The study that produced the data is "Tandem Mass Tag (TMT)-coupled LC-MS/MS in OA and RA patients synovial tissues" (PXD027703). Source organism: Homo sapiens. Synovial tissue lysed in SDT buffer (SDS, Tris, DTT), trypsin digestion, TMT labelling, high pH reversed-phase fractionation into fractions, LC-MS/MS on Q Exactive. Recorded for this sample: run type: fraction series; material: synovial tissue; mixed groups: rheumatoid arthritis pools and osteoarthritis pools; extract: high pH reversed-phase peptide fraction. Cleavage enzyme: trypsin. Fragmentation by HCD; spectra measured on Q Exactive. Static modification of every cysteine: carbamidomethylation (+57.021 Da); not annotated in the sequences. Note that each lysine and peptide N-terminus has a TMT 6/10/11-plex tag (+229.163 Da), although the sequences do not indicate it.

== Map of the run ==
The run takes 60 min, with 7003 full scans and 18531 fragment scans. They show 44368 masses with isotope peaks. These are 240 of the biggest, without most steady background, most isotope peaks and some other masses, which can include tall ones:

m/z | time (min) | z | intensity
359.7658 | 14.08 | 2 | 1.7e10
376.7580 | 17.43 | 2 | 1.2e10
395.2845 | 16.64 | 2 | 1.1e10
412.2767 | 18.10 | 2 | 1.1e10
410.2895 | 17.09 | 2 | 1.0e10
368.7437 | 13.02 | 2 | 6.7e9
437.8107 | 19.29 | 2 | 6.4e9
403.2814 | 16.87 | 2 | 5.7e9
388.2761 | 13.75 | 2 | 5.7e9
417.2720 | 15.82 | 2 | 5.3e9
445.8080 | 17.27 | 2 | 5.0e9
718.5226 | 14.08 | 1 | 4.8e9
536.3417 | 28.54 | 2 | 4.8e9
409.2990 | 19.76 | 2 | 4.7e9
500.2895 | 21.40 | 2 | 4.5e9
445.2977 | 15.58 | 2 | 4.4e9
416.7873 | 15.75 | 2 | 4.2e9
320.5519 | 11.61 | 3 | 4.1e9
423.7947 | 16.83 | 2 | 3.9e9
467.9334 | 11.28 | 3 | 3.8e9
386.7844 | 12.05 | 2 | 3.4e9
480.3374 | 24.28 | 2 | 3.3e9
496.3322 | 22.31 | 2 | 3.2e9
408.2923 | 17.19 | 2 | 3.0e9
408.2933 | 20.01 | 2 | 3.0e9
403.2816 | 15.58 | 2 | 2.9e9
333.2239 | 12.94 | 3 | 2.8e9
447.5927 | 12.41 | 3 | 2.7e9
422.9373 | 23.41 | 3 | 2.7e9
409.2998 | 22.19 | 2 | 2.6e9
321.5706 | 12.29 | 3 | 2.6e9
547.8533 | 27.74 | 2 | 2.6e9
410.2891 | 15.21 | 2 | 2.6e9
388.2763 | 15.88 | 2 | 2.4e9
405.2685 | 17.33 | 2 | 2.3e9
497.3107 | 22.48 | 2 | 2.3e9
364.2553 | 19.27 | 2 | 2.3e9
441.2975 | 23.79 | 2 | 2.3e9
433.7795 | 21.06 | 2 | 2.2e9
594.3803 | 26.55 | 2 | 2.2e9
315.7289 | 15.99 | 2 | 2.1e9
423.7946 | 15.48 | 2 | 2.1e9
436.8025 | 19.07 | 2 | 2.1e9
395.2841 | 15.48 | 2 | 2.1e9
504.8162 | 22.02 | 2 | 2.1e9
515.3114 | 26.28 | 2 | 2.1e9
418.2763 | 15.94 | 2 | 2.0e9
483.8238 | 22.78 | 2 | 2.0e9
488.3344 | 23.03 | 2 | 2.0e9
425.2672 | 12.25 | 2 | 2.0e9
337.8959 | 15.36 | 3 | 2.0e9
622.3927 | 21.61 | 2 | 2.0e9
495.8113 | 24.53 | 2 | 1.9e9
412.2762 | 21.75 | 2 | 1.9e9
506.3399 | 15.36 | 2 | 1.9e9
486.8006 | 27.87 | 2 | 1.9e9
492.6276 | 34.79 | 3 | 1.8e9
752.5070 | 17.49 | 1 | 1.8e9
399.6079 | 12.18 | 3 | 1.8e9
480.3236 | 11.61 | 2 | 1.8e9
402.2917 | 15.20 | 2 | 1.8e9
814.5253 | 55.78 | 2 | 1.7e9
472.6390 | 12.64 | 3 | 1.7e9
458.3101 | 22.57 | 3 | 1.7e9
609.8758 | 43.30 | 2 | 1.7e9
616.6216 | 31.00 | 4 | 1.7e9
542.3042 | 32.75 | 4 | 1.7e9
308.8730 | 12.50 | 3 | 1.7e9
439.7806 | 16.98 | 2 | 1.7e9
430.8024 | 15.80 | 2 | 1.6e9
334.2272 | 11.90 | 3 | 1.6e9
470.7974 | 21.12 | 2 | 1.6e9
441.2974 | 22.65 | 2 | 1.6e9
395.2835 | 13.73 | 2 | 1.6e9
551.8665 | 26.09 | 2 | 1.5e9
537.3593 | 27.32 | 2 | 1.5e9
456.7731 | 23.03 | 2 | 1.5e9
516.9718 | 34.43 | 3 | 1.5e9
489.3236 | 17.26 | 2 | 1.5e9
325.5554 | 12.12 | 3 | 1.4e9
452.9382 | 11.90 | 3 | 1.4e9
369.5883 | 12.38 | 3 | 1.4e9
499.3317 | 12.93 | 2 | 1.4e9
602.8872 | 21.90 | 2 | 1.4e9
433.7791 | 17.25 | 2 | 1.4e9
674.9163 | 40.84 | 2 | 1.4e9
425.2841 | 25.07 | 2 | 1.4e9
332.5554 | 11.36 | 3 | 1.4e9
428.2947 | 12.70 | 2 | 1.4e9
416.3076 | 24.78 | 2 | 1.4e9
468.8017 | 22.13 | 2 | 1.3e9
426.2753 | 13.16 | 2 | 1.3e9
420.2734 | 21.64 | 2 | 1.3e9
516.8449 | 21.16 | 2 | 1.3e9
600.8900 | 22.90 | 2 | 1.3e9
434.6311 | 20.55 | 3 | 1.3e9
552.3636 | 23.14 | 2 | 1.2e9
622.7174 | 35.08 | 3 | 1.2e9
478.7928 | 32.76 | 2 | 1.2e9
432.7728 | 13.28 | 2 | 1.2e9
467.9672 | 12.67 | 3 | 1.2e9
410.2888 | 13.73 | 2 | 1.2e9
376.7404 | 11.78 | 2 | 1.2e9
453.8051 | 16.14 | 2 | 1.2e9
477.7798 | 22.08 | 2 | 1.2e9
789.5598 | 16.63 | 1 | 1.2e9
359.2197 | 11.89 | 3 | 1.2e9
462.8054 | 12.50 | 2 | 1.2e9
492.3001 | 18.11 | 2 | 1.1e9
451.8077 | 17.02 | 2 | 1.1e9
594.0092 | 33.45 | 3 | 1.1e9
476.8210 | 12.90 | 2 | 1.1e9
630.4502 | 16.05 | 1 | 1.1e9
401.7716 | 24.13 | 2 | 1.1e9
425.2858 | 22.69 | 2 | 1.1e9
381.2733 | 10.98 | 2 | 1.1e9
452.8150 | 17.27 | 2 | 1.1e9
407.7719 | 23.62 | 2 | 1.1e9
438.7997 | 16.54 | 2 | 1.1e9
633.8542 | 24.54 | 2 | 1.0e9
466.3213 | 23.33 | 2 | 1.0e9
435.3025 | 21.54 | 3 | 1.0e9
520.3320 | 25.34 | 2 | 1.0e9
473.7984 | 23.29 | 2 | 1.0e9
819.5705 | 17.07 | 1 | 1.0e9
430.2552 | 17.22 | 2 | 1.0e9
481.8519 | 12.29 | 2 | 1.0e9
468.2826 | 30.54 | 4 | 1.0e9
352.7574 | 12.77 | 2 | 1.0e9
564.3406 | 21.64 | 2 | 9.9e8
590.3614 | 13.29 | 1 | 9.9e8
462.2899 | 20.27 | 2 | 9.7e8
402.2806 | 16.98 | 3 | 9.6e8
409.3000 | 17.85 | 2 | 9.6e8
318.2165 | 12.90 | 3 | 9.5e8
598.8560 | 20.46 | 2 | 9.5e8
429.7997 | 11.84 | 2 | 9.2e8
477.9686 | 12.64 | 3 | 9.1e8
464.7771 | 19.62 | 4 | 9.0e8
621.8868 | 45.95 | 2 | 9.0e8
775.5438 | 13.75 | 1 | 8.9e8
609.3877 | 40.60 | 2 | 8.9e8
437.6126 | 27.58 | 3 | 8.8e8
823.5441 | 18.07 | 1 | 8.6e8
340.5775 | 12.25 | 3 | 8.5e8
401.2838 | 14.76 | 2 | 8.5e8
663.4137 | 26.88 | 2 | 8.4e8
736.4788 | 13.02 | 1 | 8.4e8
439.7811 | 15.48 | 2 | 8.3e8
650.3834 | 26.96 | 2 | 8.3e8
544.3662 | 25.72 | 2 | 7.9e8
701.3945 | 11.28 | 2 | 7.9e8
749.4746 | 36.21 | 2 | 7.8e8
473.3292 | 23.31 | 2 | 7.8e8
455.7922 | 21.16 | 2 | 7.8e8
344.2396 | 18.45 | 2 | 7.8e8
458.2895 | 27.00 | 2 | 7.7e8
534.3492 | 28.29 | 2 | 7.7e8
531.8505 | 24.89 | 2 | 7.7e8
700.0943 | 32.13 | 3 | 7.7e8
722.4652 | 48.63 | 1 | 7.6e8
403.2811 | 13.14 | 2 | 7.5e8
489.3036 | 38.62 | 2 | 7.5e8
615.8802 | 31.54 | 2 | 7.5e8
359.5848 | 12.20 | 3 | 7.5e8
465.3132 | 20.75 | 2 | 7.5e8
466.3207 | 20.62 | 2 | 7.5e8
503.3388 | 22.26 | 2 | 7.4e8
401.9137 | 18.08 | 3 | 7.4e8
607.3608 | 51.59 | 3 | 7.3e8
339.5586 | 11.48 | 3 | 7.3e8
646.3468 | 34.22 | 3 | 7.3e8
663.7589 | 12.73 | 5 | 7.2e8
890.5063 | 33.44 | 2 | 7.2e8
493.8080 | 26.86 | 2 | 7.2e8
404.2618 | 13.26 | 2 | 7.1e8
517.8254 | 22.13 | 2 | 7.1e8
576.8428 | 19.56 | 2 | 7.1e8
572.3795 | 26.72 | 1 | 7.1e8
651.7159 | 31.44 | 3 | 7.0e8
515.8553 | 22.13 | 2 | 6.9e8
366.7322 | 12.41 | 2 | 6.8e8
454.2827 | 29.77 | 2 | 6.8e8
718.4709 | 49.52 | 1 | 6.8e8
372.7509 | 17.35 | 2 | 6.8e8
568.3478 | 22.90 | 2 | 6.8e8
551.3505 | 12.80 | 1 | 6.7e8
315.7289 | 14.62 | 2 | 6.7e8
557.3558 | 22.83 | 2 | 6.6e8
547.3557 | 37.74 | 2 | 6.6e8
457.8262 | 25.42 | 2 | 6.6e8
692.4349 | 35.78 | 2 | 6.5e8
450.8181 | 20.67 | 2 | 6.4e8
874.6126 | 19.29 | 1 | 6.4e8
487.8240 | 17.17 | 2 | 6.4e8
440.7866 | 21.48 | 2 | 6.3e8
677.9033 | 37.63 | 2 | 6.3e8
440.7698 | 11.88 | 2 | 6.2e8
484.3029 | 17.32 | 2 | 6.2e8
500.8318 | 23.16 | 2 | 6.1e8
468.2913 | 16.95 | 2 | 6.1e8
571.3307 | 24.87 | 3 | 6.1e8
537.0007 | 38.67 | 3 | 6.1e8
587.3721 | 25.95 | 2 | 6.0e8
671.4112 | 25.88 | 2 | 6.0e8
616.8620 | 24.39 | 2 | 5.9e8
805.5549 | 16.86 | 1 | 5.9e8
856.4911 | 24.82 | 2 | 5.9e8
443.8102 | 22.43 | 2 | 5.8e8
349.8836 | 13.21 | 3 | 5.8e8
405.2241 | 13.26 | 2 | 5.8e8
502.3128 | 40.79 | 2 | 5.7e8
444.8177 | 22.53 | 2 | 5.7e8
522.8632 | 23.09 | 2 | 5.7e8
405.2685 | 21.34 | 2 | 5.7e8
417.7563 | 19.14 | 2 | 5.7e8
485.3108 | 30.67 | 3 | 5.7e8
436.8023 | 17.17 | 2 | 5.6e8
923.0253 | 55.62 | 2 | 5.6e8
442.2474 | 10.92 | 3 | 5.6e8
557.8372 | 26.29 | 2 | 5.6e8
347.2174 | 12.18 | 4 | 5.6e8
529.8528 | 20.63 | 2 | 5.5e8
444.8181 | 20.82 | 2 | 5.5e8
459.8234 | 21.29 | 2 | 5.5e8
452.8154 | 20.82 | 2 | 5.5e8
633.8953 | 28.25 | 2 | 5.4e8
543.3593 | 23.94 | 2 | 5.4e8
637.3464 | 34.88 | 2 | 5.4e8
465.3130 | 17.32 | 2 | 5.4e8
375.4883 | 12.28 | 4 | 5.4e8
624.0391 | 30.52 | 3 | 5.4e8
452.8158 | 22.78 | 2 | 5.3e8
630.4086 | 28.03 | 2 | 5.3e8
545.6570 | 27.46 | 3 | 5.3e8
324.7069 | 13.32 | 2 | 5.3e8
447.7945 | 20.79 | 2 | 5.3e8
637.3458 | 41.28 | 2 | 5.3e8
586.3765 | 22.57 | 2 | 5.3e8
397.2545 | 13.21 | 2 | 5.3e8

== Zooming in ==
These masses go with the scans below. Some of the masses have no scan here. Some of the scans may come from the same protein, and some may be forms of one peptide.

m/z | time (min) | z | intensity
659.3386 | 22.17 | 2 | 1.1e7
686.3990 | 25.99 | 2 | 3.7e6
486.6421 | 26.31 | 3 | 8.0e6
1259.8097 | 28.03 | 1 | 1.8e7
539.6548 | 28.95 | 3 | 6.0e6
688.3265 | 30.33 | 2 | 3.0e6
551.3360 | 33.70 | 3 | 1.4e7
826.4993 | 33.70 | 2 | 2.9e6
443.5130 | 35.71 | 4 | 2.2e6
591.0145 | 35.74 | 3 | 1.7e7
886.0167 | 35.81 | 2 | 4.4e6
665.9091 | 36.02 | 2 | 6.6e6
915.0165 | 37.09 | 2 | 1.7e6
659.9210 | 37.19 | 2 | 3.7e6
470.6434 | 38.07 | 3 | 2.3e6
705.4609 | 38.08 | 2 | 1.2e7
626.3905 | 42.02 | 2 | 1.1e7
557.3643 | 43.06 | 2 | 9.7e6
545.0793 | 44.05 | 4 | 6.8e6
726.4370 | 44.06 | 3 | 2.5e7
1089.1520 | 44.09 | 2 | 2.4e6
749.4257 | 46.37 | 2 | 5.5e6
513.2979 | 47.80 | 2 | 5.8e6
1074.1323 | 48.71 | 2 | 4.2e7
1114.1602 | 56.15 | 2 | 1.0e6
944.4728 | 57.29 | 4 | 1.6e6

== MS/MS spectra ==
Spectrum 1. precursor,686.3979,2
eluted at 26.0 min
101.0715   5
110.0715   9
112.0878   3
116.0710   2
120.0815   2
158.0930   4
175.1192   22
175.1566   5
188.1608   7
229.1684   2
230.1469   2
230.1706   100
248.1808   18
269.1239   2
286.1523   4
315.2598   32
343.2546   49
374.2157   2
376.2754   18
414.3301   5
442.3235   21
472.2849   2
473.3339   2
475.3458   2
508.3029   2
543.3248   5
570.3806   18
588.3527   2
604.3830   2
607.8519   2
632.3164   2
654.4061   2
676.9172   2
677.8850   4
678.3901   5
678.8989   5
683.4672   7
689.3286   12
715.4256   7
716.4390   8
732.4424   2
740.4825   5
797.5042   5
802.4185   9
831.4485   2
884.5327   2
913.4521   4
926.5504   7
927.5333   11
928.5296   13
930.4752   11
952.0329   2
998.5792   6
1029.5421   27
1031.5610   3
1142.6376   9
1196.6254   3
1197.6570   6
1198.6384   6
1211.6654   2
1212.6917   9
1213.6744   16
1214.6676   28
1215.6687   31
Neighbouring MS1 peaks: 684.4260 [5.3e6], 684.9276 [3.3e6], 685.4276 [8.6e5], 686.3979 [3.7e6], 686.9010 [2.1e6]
Candidates:
1) IVQLGGSNAQR: firm
Protein: Tetratricopeptide repeat protein 38 (TTC38, Q5R3I4)
Fragment assignments: {"y1": 175.1192, "y3": 374.2157, "y6": 632.3164, "y7": 689.3286, "y8": 802.4185, "y9": 930.4752, "y10": 1029.5421, "b1": 343.2546, "b2": 442.3235, "b3": 570.3806, "b4": 683.4672, "b5": 740.4825, "b6": 797.5042, "b7": 884.5327, "b8": 998.5792, "b10": 1197.6570, "y1-NH3": 158.0930, "y2-NH3": 286.1523, "y9-NH3": 913.4521, "a1": 315.2598, "a2": 414.3301, "prec-NH3^2": 677.8850, "immonium Q": 101.0715, "immonium R-NH3": 112.0878, "intact tag": 230.1706, "prec-NH3^2 isotope": 678.3901}

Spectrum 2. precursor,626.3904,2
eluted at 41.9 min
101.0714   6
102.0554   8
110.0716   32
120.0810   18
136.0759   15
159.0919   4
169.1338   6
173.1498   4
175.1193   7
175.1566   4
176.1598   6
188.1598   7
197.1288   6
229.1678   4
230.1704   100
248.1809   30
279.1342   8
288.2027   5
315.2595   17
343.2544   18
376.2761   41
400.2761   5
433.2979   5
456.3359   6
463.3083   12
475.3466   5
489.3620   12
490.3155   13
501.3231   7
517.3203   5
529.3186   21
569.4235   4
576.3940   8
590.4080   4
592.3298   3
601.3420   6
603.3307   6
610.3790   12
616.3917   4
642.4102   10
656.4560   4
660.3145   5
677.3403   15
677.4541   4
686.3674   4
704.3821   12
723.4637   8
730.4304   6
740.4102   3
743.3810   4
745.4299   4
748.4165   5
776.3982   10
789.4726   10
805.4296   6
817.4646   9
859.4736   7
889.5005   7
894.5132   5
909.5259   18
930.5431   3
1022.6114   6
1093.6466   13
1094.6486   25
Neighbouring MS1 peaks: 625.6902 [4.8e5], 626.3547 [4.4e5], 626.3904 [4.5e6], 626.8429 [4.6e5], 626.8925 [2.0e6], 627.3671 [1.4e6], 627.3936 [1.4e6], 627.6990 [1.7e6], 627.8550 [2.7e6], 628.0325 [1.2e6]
Candidates:
1) IGELFSK: firm
Protein: DNA-dependent protein kinase catalytic subunit (PRKDC, P78527)
Fragment assignments: {"y1": 376.2761, "y2": 463.3083, "y3": 610.3790, "y4": 723.4637, "y6": 909.5259, "b1": 343.2544, "b2": 400.2761, "b3": 529.3186, "b5": 789.4726, "a1": 315.2595, "a3": 501.3231, "immonium E": 102.0554, "immonium F": 120.0810, "intact tag": 230.1704}

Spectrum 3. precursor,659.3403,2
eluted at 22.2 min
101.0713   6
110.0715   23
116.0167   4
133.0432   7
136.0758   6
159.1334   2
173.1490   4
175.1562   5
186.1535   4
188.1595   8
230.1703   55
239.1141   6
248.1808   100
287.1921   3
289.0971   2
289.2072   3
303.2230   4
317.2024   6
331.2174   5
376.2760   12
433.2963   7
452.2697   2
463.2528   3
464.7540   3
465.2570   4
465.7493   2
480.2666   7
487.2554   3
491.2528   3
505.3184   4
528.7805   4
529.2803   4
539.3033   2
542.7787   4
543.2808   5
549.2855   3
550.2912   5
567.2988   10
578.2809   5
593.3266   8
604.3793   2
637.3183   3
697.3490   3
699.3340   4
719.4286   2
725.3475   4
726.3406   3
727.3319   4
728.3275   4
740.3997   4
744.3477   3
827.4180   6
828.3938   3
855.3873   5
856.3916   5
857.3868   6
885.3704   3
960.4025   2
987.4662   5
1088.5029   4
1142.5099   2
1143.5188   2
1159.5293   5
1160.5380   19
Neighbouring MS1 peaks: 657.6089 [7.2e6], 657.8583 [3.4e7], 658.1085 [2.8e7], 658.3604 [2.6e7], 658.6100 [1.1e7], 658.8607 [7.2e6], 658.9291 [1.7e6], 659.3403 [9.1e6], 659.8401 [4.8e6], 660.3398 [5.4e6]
Candidates:
1) TCSFCGK: firm
Protein: Large ribosomal subunit protein eL43 (RPL37A, P61513) (or a close relative)
Fragment assignments: {"y1": 376.2760, "y2": 433.2963, "y3": 593.3266, "y4": 740.3997, "y5": 827.4180, "y6": 987.4662, "b1": 331.2174, "b2": 491.2528, "b3": 578.2809, "b4": 725.3475, "b5": 885.3704, "a1": 303.2230, "a2": 463.2528, "a3": 550.2912, "a4": 697.3490, "a5": 857.3868, "immonium C(cam)": 133.0432, "intact tag": 230.1703}

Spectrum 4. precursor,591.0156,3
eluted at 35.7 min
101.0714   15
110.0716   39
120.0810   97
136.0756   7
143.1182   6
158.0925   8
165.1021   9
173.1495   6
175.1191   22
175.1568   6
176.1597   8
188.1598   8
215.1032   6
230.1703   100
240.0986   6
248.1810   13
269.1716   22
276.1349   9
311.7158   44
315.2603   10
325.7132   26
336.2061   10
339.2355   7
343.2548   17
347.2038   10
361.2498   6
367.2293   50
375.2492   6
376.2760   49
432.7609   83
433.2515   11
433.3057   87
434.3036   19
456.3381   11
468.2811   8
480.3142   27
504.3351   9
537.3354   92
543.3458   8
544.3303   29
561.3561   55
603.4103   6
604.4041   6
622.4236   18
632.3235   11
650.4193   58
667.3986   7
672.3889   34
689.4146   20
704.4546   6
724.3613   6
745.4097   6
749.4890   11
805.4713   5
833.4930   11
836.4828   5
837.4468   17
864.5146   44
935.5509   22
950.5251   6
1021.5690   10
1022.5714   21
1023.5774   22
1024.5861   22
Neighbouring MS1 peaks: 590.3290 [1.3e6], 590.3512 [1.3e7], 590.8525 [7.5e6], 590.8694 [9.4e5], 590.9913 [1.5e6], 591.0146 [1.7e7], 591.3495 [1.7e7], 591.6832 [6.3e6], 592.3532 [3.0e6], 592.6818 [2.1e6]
Candidates:
1) HLGIVDAFQQGK: firm
Protein: Serpin B9 (SERPINB9, P50453)
Fragment assignments: {"y1": 376.2760, "y3": 561.3561, "y4": 689.4146, "y5": 836.4828, "b1": 367.2293, "b2": 480.3142, "b3": 537.3354, "b3^2": 269.1716, "b4": 650.4193, "b4^2": 325.7132, "b5": 749.4890, "b5^2": 375.2492, "b6": 864.5146, "b6^2": 432.7609, "b7": 935.5509, "b7^2": 468.2811, "y3-H2O": 543.3458, "y3-NH3": 544.3303, "y4-NH3": 672.3889, "a1": 339.2355, "a4": 622.4236, "internal VD": 215.1032, "internal FQ": 276.1349, "immonium Q": 101.0714, "immonium H": 110.0716, "immonium F": 120.0810, "intact tag": 230.1703}

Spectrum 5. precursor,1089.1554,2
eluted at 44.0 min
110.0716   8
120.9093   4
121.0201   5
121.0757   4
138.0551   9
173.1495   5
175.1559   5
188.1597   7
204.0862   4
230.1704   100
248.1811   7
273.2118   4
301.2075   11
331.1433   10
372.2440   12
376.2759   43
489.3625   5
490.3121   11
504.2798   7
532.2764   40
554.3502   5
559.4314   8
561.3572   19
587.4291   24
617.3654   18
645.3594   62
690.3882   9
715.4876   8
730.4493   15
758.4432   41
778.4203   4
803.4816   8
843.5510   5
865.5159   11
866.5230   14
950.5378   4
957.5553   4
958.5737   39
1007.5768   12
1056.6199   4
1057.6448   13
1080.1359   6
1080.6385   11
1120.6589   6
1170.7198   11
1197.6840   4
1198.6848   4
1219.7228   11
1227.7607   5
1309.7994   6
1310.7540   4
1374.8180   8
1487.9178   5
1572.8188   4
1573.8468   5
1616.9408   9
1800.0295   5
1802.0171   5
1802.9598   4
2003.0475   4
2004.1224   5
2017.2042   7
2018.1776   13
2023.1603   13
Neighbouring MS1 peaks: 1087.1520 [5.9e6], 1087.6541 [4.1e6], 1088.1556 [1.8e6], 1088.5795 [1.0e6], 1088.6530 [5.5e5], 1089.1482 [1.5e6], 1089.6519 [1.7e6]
Candidates:
1) KQQDVLGFLEANK: good
Protein: Adapter SH3BGRL (SH3BGRL, O75368)
Fragment assignments: {"y1": 376.2759, "y2": 490.3121, "y3": 561.3572, "y4": 690.3882, "y5": 803.4816, "y6": 950.5378, "y7": 1007.5768, "y8": 1120.6589, "y9": 1219.7228, "b1": 587.4291, "b2": 715.4876, "b3": 843.5510, "b4": 958.5737, "b5": 1057.6448, "b6": 1170.7198, "b7": 1227.7607, "b8": 1374.8180, "b9": 1487.9178, "b10": 1616.9408, "b12": 1802.0171, "y12-NH3": 1573.8468, "a1": 559.4314, "prec-H2O^2": 1080.1359, "prec-NH3^2": 1080.6385, "intact tag": 230.1704}

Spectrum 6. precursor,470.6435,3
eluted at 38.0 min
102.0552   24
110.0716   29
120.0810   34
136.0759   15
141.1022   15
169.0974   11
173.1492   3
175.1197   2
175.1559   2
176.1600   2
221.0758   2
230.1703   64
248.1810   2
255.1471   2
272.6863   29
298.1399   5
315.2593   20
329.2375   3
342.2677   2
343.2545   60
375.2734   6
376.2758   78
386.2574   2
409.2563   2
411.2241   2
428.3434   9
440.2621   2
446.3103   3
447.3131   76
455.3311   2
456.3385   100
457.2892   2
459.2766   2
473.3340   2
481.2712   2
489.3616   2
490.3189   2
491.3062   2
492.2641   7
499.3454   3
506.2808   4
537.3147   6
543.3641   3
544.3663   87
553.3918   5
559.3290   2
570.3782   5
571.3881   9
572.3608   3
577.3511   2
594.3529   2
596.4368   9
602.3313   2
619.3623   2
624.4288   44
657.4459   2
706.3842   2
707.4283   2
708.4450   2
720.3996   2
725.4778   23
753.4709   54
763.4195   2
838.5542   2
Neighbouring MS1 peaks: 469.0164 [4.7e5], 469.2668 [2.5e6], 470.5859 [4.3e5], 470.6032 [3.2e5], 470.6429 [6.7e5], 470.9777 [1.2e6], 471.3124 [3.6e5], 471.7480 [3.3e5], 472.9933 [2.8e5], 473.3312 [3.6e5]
Candidates:
1) LLPAELPAK: firm
Protein: DNA-dependent protein kinase catalytic subunit (PRKDC, P78527)
Fragment assignments: {"y1": 376.2758, "y2": 447.3131, "y3": 544.3663, "y3^2": 272.6863, "y4": 657.4459, "b1": 343.2545, "b2": 456.3385, "b3": 553.3918, "b4": 624.4288, "b5": 753.4709, "a1": 315.2593, "a2": 428.3434, "a4": 596.4368, "a5": 725.4778, "internal PA-CO": 141.1022, "internal PA": 169.0974, "internal PAE": 298.1399, "internal LPAE": 411.2241, "immonium E": 102.0552, "intact tag": 230.1703}

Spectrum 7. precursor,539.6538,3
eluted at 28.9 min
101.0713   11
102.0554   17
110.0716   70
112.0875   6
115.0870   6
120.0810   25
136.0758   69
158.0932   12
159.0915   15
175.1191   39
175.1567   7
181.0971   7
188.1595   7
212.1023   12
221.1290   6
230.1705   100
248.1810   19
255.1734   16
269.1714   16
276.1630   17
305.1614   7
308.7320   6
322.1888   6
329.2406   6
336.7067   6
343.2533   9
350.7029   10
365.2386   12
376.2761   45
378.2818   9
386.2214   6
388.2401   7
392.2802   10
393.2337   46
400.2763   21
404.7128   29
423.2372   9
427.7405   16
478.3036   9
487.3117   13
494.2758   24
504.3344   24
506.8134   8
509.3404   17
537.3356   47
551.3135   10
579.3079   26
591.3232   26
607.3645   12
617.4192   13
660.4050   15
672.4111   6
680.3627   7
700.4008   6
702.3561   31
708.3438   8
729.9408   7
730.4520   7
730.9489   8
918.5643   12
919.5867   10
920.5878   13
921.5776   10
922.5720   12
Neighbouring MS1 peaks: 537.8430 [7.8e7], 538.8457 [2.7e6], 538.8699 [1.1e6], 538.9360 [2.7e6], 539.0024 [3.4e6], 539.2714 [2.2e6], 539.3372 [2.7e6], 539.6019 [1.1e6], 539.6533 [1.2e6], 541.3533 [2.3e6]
Candidates:
1) LGHYATQLQK: firm
Protein: Signal transducer and activator of transcription 5A (STAT5A, P42229)
Fragment assignments: {"y1": 376.2761, "y2": 504.3344, "y3": 617.4192, "b1": 343.2533, "b2": 400.2763, "b3": 537.3356, "b3^2": 269.1714, "b4": 700.4008, "b4^2": 350.7029, "b5^2": 386.2214, "y2-NH3": 487.3117, "b6-H2O^2": 427.7405, "a3": 509.3404, "immonium Q": 101.0713, "immonium H": 110.0716, "immonium Y": 136.0758, "intact tag": 230.1705}

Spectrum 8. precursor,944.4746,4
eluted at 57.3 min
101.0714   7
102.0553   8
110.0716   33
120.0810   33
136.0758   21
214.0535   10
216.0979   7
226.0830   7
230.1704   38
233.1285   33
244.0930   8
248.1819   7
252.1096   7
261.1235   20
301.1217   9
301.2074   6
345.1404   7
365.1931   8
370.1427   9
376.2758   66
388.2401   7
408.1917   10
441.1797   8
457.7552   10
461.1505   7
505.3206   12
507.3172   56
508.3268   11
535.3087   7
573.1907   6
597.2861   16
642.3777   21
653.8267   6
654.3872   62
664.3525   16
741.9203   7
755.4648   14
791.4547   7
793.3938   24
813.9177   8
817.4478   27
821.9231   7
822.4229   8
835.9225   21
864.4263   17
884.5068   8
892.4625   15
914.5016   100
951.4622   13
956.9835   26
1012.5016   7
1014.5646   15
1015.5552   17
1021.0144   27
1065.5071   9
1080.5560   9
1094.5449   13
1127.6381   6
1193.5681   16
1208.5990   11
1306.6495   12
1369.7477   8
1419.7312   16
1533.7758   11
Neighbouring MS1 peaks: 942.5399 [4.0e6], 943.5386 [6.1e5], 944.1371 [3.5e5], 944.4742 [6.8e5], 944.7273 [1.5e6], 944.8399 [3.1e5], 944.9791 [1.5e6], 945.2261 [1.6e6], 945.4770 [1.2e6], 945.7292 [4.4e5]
Candidates:
1) ASFEEASNQLINHIEQFLDTNETPYFMK: firm
Protein: X-ray repair cross-complementing protein 5 (XRCC5, P13010)
Fragment assignments: {"y1": 376.2758, "y2": 507.3172, "y3": 654.3872, "y4": 817.4478, "y5": 914.5016, "y5^2": 457.7552, "y6": 1015.5552, "b1": 301.2074, "b2": 388.2401, "b3": 535.3087, "b4": 664.3525, "b5": 793.3938, "b6": 864.4263, "b7": 951.4622, "b8": 1065.5071, "b9": 1193.5681, "b10": 1306.6495, "b11": 1419.7312, "b12": 1533.7758, "b13^2": 835.9225, "b14^2": 892.4625, "b15^2": 956.9835, "b16^2": 1021.0144, "b17^2": 1094.5449, "b19^2": 1208.5990, "b16-NH3^2": 1012.5016, "internal TN": 216.0979, "internal NE-H2O": 226.0830, "internal PY-CO": 233.1285, "internal NE": 244.0930, "internal NH": 252.1096, "internal PY": 261.1235, "internal TNE": 345.1404, "internal INH": 365.1931, "internal PYF": 408.1917, "immonium Q": 101.0714, "immonium E": 102.0553, "immonium H": 110.0716, "immonium F": 120.0810, "immonium Y": 136.0758, "intact tag": 230.1704}

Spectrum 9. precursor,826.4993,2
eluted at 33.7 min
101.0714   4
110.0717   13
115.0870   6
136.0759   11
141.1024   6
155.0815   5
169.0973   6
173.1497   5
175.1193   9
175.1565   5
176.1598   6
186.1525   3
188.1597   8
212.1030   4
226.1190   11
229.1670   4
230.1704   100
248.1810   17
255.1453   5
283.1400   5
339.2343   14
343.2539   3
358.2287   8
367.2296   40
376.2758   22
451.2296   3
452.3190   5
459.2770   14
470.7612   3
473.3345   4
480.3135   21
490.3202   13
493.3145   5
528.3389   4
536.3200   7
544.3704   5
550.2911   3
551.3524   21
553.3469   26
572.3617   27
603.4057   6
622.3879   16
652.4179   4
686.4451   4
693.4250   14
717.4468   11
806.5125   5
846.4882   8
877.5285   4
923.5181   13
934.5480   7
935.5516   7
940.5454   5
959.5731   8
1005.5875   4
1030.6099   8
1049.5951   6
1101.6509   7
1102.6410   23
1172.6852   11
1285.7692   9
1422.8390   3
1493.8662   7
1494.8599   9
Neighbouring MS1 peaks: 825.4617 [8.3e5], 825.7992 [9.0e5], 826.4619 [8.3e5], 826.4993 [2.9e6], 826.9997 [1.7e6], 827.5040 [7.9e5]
Candidates:
1) HLAAALENLNK: firm
Protein: WASH complex subunit 5 (WASHC5, Q12768)
Fragment assignments: {"y1": 376.2758, "y2": 490.3202, "y3": 603.4057, "y4": 717.4468, "y5": 846.4882, "y6": 959.5731, "y7": 1030.6099, "y8": 1101.6509, "y9": 1172.6852, "y10": 1285.7692, "b1": 367.2296, "b2": 480.3135, "b3": 551.3524, "b4": 622.3879, "b5": 693.4250, "b6": 806.5125, "b7": 935.5516, "b8": 1049.5951, "b7-H2O^2": 459.2770, "a1": 339.2343, "a2": 452.3190, "immonium H": 110.0717, "intact tag": 230.1704}

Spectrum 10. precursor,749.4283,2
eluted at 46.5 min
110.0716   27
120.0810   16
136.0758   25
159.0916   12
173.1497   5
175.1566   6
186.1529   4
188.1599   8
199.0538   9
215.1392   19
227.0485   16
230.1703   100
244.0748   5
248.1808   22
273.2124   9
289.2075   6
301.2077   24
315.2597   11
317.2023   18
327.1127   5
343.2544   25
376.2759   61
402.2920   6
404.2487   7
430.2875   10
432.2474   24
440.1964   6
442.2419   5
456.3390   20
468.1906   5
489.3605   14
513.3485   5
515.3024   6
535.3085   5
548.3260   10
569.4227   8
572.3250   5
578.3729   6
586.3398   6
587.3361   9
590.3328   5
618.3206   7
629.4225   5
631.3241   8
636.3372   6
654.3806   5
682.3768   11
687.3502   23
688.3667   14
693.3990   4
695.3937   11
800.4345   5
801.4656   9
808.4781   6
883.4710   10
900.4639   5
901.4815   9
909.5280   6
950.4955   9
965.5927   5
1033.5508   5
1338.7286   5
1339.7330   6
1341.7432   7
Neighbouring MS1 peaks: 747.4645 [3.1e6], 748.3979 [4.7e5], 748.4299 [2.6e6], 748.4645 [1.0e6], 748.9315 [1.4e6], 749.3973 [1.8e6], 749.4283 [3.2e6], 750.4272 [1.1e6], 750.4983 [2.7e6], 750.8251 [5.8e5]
Candidates: none found

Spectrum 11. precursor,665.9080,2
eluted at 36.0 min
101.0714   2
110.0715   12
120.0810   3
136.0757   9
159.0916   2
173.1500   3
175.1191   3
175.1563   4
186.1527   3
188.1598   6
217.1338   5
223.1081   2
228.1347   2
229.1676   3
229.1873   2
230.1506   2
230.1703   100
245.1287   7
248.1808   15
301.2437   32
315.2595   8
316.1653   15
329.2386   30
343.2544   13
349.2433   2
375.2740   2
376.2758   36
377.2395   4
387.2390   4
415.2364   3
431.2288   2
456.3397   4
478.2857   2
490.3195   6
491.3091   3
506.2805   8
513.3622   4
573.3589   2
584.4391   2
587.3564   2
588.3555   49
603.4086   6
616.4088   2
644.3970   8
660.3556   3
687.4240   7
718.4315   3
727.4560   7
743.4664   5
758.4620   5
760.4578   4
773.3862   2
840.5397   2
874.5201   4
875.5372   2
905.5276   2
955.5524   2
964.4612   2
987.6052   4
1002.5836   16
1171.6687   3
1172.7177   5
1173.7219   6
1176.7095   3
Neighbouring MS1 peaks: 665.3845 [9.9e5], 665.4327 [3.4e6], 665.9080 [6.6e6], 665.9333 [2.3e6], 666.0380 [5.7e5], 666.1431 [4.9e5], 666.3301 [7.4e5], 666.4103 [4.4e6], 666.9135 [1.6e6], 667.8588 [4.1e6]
Candidates:
1) VPFAVPDK: firm
Protein: Signal transducer and activator of transcription 5A (STAT5A, P42229) (or a close relative)
Fragment assignments: {"y1": 376.2758, "y3": 588.3555, "y4": 687.4240, "y5": 758.4620, "y6": 905.5276, "y7": 1002.5836, "b1": 329.2386, "b3": 573.3589, "b4": 644.3970, "b5": 743.4664, "b7": 955.5524, "a1": 301.2437, "internal PFA": 316.1653, "internal PFAV": 415.2364, "immonium F": 120.0810, "intact tag": 230.1703}
Apparently also in the isolation window: IIGVDINK (2+, m/z 665.43): b2 456.3397, y2 490.3195, b3 513.3622, y4 718.4315, b5 727.4560, b6 840.5397, y6 874.5201, y7 987.6052

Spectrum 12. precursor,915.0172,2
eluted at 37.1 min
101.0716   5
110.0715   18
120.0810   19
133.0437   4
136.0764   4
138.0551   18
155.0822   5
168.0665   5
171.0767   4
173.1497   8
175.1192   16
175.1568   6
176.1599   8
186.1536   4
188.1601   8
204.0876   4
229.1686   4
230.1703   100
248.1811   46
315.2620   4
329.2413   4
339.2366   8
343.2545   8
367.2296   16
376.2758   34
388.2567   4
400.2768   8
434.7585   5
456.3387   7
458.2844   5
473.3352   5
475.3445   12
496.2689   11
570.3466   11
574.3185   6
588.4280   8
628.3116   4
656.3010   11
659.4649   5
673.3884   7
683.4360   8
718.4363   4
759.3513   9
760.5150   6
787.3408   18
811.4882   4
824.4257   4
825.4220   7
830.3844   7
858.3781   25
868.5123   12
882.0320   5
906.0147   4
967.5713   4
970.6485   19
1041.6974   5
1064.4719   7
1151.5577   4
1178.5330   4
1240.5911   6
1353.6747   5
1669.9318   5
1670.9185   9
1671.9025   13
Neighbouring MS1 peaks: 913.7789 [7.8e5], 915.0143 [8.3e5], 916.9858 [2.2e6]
Candidates:
1) HECMAPLTALVK selected as M+1: firm
Protein: DNA-dependent protein kinase catalytic subunit (PRKDC, P78527)
Fragment assignments: {"y1": 376.2758, "y2": 475.3445, "y3": 588.4280, "y4": 659.4649, "y5": 760.5150, "y7": 970.6485, "y8": 1041.6974, "b1": 367.2296, "b2": 496.2689, "b3": 656.3010, "b4": 787.3408, "b5": 858.3781, "b9": 1240.5911, "b10": 1353.6747, "b8-H2O": 1151.5577, "a1": 339.2366, "a3": 628.3116, "a4": 759.3513, "a5": 830.3844, "immonium H": 110.0715, "immonium C(cam)": 133.0437, "intact tag": 230.1703}

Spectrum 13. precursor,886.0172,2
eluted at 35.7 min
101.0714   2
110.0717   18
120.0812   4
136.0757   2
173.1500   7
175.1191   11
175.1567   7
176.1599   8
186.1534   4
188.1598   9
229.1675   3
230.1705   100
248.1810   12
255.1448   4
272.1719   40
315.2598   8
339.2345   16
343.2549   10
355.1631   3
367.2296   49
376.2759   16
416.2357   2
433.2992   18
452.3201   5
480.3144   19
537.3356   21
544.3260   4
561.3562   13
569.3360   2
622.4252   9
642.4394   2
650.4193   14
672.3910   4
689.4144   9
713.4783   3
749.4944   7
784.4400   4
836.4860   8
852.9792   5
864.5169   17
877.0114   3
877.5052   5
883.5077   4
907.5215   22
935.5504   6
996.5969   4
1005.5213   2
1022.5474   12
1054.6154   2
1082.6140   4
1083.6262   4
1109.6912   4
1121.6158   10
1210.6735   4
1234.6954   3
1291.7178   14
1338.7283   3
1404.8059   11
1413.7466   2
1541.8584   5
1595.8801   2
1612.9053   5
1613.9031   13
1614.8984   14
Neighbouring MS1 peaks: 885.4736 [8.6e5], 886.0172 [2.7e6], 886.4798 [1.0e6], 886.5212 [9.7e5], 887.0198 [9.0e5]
The same neutral mass as scan 4, in a different charge state and at about the same time. Shared peaks include that scan's b4, b5, b6, b7, y1, y3, y4 and y5.
Candidates:
1) HLGIVDAFQQGK: firm
Protein: Serpin B9 (SERPINB9, P50453)
Fragment assignments: {"y1": 376.2759, "y2": 433.2992, "y3": 561.3562, "y4": 689.4144, "y5": 836.4860, "y6": 907.5215, "y7": 1022.5474, "y8": 1121.6158, "y9": 1234.6954, "y10": 1291.7178, "y11": 1404.8059, "b1": 367.2296, "b2": 480.3144, "b3": 537.3356, "b4": 650.4193, "b5": 749.4944, "b6": 864.5169, "b7": 935.5504, "b8": 1082.6140, "b9": 1210.6735, "b10": 1338.7283, "y3-NH3": 544.3260, "y4-NH3": 672.3910, "y7-NH3": 1005.5213, "a1": 339.2345, "a2": 452.3201, "a4": 622.4252, "prec-H2O^2": 877.0114, "prec-NH3^2": 877.5052, "immonium Q": 101.0714, "immonium H": 110.0717, "immonium F": 120.0812, "intact tag": 230.1705, "b8 isotope": 1083.6262}

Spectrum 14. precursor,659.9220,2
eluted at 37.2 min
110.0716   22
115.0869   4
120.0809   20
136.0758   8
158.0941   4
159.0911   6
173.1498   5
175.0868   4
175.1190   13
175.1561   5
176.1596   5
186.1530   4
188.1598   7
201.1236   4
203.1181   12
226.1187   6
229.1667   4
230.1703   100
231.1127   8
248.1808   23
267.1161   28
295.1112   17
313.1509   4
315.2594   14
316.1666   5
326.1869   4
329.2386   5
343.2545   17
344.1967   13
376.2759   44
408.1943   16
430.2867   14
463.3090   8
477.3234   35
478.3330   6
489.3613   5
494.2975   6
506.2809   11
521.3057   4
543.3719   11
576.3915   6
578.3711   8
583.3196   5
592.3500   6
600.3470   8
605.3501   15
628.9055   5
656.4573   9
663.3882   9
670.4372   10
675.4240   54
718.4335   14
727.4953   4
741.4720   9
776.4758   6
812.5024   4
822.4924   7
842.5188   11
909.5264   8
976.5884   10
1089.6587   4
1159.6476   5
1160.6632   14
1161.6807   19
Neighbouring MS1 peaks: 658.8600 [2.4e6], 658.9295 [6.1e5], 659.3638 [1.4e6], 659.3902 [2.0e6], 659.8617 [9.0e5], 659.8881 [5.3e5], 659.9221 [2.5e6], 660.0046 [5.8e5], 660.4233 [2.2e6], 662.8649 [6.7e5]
Candidates:
1) ISLLADTK: firm
Protein: DNA-dependent protein kinase catalytic subunit (PRKDC, P78527)
Fragment assignments: {"y1": 376.2759, "y2": 477.3234, "y3": 592.3500, "y4": 663.3882, "y5": 776.4758, "y7": 976.5884, "b1": 343.2545, "b2": 430.2867, "b3": 543.3719, "b4": 656.4573, "b5": 727.4953, "b6": 842.5188, "a1": 315.2594, "intact tag": 230.1703}

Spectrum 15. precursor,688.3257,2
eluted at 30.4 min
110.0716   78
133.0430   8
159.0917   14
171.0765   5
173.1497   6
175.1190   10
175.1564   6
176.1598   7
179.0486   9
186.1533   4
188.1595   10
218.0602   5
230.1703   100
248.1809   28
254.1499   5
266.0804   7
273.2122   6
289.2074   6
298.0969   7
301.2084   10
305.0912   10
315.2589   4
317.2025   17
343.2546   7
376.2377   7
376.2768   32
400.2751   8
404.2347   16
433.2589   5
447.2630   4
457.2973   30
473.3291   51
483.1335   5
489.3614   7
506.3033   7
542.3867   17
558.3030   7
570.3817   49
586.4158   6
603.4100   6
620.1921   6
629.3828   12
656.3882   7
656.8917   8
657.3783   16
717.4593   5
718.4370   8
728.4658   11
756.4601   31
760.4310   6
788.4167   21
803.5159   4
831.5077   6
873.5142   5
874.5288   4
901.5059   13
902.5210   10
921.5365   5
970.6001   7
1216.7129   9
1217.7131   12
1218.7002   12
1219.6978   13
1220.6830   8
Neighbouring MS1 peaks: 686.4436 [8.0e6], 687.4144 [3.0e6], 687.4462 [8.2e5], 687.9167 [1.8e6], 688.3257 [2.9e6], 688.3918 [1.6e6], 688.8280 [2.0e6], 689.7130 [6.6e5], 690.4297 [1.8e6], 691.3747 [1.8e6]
Candidates:
1) AVGIWHCGSC: firm
Protein: Large ribosomal subunit protein eL43 (RPL37A, P61513)
Fragment assignments: {"y1": 179.0486, "y2": 266.0804, "y4": 483.1335, "y5": 620.1921, "b1": 301.2084, "b2": 400.2751, "b3": 457.2973, "b4": 570.3817, "b5": 756.4601, "b6^2": 447.2630, "y3-H2O": 305.0912, "a1": 273.2122, "a4": 542.3867, "a5": 728.4658, "immonium H": 110.0716, "immonium C(cam)": 133.0430, "immonium W": 159.0917, "intact tag": 230.1703}

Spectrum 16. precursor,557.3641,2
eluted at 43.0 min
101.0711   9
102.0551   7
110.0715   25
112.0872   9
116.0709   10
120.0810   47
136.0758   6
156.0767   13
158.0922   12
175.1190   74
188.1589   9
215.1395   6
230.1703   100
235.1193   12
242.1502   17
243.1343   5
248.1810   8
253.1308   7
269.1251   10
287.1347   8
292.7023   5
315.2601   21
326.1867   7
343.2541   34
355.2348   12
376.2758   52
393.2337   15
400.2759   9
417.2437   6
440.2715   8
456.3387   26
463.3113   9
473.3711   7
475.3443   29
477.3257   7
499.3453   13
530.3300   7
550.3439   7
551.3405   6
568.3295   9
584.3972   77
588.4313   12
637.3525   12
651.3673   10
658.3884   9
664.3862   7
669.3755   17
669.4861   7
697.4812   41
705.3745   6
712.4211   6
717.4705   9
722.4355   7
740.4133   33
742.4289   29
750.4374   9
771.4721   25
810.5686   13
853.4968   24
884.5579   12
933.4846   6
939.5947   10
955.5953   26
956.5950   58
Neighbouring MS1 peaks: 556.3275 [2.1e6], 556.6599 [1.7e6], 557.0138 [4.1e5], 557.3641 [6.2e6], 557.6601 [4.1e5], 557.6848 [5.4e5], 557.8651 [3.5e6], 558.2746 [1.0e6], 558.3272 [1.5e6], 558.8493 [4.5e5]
Candidates:
1) LLQIIER: firm
Protein: DNA-dependent protein kinase catalytic subunit (PRKDC, P78527)
Fragment assignments: {"y1": 175.1190, "y3": 417.2437, "y4": 530.3300, "y5": 658.3884, "y6": 771.4721, "b1": 343.2541, "b2": 456.3387, "b3": 584.3972, "b4": 697.4812, "b5": 810.5686, "y1-NH3": 158.0922, "y2-NH3": 287.1347, "a1": 315.2601, "a4": 669.4861, "internal LQI": 355.2348, "immonium Q": 101.0711, "immonium E": 102.0551, "immonium R-NH3": 112.0872, "intact tag": 230.1703}
Apparently also in the isolation window: LGVQDLFNSSK (3+, m/z 555.99): y1 376.2758, b2 400.2759, y2 463.3113, b3 499.3453, y3 550.3439, y4 664.3862, b5 742.4289

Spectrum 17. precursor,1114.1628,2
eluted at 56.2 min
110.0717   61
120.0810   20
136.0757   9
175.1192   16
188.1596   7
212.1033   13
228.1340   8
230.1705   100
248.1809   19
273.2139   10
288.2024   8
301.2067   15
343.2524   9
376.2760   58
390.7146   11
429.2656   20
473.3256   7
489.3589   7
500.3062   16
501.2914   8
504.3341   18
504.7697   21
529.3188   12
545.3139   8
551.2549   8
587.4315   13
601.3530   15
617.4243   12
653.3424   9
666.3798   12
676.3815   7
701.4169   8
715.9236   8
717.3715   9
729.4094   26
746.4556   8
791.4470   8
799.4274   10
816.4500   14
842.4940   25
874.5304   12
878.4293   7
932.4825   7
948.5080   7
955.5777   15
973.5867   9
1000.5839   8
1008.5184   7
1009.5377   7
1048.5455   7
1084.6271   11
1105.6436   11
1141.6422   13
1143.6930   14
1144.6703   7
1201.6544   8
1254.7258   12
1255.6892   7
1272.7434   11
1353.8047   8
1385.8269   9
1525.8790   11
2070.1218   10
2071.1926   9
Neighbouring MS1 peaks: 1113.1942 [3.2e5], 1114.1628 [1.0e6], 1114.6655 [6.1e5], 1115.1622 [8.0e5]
Candidates:
1) AQATQLLEGLVQELQK: firm
Protein: Signal transducer and activator of transcription 5A (STAT5A, P42229)
Fragment assignments: {"y1": 376.2760, "y2": 504.3341, "y3": 617.4243, "y4": 746.4556, "y5": 874.5304, "y6": 973.5867, "y8": 1143.6930, "y9": 1272.7434, "y10": 1385.8269, "b1": 301.2067, "b2": 429.2656, "b3": 500.3062, "b4": 601.3530, "b5": 729.4094, "b6": 842.4940, "b7": 955.5777, "b8": 1084.6271, "b9": 1141.6422, "b10": 1254.7258, "b11": 1353.8047, "a1": 273.2139, "a5": 701.4169, "prec-NH3^2": 1105.6436, "intact tag": 230.1705}

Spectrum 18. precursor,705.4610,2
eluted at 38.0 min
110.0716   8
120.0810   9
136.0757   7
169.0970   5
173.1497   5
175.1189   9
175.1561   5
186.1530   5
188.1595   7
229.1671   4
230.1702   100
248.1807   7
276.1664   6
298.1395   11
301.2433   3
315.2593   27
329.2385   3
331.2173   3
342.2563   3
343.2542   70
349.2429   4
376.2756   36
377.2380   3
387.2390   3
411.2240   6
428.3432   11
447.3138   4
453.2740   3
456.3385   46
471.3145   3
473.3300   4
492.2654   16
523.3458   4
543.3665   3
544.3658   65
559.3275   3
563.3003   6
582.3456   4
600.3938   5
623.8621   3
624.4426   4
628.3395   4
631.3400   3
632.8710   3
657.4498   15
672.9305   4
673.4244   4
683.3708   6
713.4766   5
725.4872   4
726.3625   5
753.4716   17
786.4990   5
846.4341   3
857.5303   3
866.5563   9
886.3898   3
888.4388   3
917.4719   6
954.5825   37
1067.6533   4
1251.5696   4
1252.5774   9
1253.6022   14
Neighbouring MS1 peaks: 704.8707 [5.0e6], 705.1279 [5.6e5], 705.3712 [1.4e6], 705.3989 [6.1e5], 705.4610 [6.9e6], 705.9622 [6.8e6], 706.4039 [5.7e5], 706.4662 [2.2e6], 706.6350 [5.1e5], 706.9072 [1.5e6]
Same neutral mass as scan 6, in a different charge state and at about the same time. Shared peaks include scan 6's b1, b2, b5, y1, y2, y3 and y4.
Candidates:
1) LLPAELPAK: firm
Protein: DNA-dependent protein kinase catalytic subunit (PRKDC, P78527)
Fragment assignments: {"y1": 376.2756, "y2": 447.3138, "y3": 544.3658, "y4": 657.4498, "y5": 786.4990, "y6": 857.5303, "y7": 954.5825, "b1": 343.2542, "b2": 456.3385, "b5": 753.4716, "b6": 866.5563, "a1": 315.2593, "a2": 428.3432, "internal PA": 169.0970, "internal PAE": 298.1395, "internal LPAE": 411.2240, "intact tag": 230.1702}

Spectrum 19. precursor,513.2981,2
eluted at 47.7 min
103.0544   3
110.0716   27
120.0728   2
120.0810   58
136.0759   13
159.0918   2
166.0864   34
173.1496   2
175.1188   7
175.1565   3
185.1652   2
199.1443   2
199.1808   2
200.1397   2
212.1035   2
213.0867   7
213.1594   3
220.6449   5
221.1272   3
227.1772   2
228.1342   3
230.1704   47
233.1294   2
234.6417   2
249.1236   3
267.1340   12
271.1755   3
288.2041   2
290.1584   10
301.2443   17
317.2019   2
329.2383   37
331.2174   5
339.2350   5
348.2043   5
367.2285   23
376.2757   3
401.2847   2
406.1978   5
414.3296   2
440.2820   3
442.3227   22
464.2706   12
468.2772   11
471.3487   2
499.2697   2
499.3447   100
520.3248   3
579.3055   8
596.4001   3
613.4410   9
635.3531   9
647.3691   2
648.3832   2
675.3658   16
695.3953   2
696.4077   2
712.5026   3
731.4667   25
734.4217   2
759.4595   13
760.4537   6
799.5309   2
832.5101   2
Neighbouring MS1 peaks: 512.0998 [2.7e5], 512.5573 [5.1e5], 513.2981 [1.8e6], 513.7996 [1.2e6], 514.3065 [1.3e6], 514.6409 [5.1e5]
Candidates:
1) VLGPYTF: firm
Protein: Ubiquitin-like modifier-activating enzyme 1 (UBA1, P22314)
Fragment assignments: {"y1": 166.0864, "y2": 267.1340, "b1": 329.2383, "b2": 442.3227, "b3": 499.3447, "b4": 596.4001, "b5": 759.4595, "y2-H2O": 249.1236, "a1": 301.2443, "a2": 414.3296, "a3": 471.3487, "a5": 731.4667, "immonium F": 120.0810, "immonium Y": 136.0759, "intact tag": 230.1704}

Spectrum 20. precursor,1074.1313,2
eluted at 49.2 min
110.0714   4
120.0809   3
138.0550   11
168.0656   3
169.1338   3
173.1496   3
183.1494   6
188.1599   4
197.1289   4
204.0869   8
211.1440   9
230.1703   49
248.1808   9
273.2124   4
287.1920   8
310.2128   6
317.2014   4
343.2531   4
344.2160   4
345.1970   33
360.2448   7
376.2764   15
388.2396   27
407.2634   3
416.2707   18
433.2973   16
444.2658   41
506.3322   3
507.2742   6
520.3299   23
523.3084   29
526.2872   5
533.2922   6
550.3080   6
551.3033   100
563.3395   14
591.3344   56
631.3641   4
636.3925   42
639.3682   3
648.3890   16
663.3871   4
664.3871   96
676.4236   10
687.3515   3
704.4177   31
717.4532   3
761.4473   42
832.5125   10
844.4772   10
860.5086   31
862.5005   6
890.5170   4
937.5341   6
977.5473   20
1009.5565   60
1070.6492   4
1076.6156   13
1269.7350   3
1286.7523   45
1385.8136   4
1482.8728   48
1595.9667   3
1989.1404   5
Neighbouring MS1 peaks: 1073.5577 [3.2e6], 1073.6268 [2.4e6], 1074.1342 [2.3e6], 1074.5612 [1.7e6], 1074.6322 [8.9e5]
Candidates: no confident match

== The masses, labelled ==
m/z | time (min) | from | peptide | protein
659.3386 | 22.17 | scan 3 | TCSFCGK | RPL37A (or a close relative)
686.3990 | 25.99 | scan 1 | IVQLGGSNAQR | TTC38
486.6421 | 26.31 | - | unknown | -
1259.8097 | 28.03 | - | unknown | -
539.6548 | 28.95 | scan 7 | LGHYATQLQK | STAT5A
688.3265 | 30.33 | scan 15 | AVGIWHCGSC | RPL37A
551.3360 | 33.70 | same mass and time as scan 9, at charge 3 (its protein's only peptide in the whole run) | HLAAALENLNK | WASHC5 (rests on one peptide)
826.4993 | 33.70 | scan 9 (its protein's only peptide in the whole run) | HLAAALENLNK | WASHC5 (rests on one peptide)
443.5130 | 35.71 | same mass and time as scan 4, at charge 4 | HLGIVDAFQQGK | SERPINB9
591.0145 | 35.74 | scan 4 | HLGIVDAFQQGK | SERPINB9
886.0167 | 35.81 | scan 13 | HLGIVDAFQQGK | SERPINB9
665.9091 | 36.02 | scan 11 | VPFAVPDK | STAT5A (or a close relative)
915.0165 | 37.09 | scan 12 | HECMAPLTALVK selected as M+1 | PRKDC
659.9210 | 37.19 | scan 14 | ISLLADTK | PRKDC
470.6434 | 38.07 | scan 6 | LLPAELPAK | PRKDC
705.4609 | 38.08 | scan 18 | LLPAELPAK | PRKDC
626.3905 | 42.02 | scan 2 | IGELFSK | PRKDC
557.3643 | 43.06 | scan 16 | LLQIIER | PRKDC
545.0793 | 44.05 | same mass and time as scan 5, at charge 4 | KQQDVLGFLEANK | SH3BGRL
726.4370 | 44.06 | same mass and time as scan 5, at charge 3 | KQQDVLGFLEANK | SH3BGRL
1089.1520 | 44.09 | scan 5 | KQQDVLGFLEANK | SH3BGRL
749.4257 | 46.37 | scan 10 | unknown | -
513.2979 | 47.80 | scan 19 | VLGPYTF | UBA1
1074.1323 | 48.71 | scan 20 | unknown | -
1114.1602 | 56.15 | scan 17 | AQATQLLEGLVQELQK | STAT5A
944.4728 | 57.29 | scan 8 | ASFEEASNQLINHIEQFLDTNETPYFMK | XRCC5

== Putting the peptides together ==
- Scans 2, 6, 12, 14, 16 and 18: 5 peptides of DNA-dependent protein kinase catalytic subunit (PRKDC, P78527). These scans cover residues 149-155, 1676-1683, 2091-2102, 2900-2908 and 3468-3474 of its 4128 residues.
- Scans 3 and 15: 2 peptides of Large ribosomal subunit protein eL43 (RPL37A, P61513). These scans cover residues 38-44 and 51-60 of its 92 residues. 1 of the peptides could also come from a close relative.
- Scans 7, 11 and 17: 3 peptides of Signal transducer and activator of transcription 5A (STAT5A, P42229). These scans cover residues 55-70, 87-96 and 494-501 of its 794 residues. 1 of the peptides could also come from a close relative.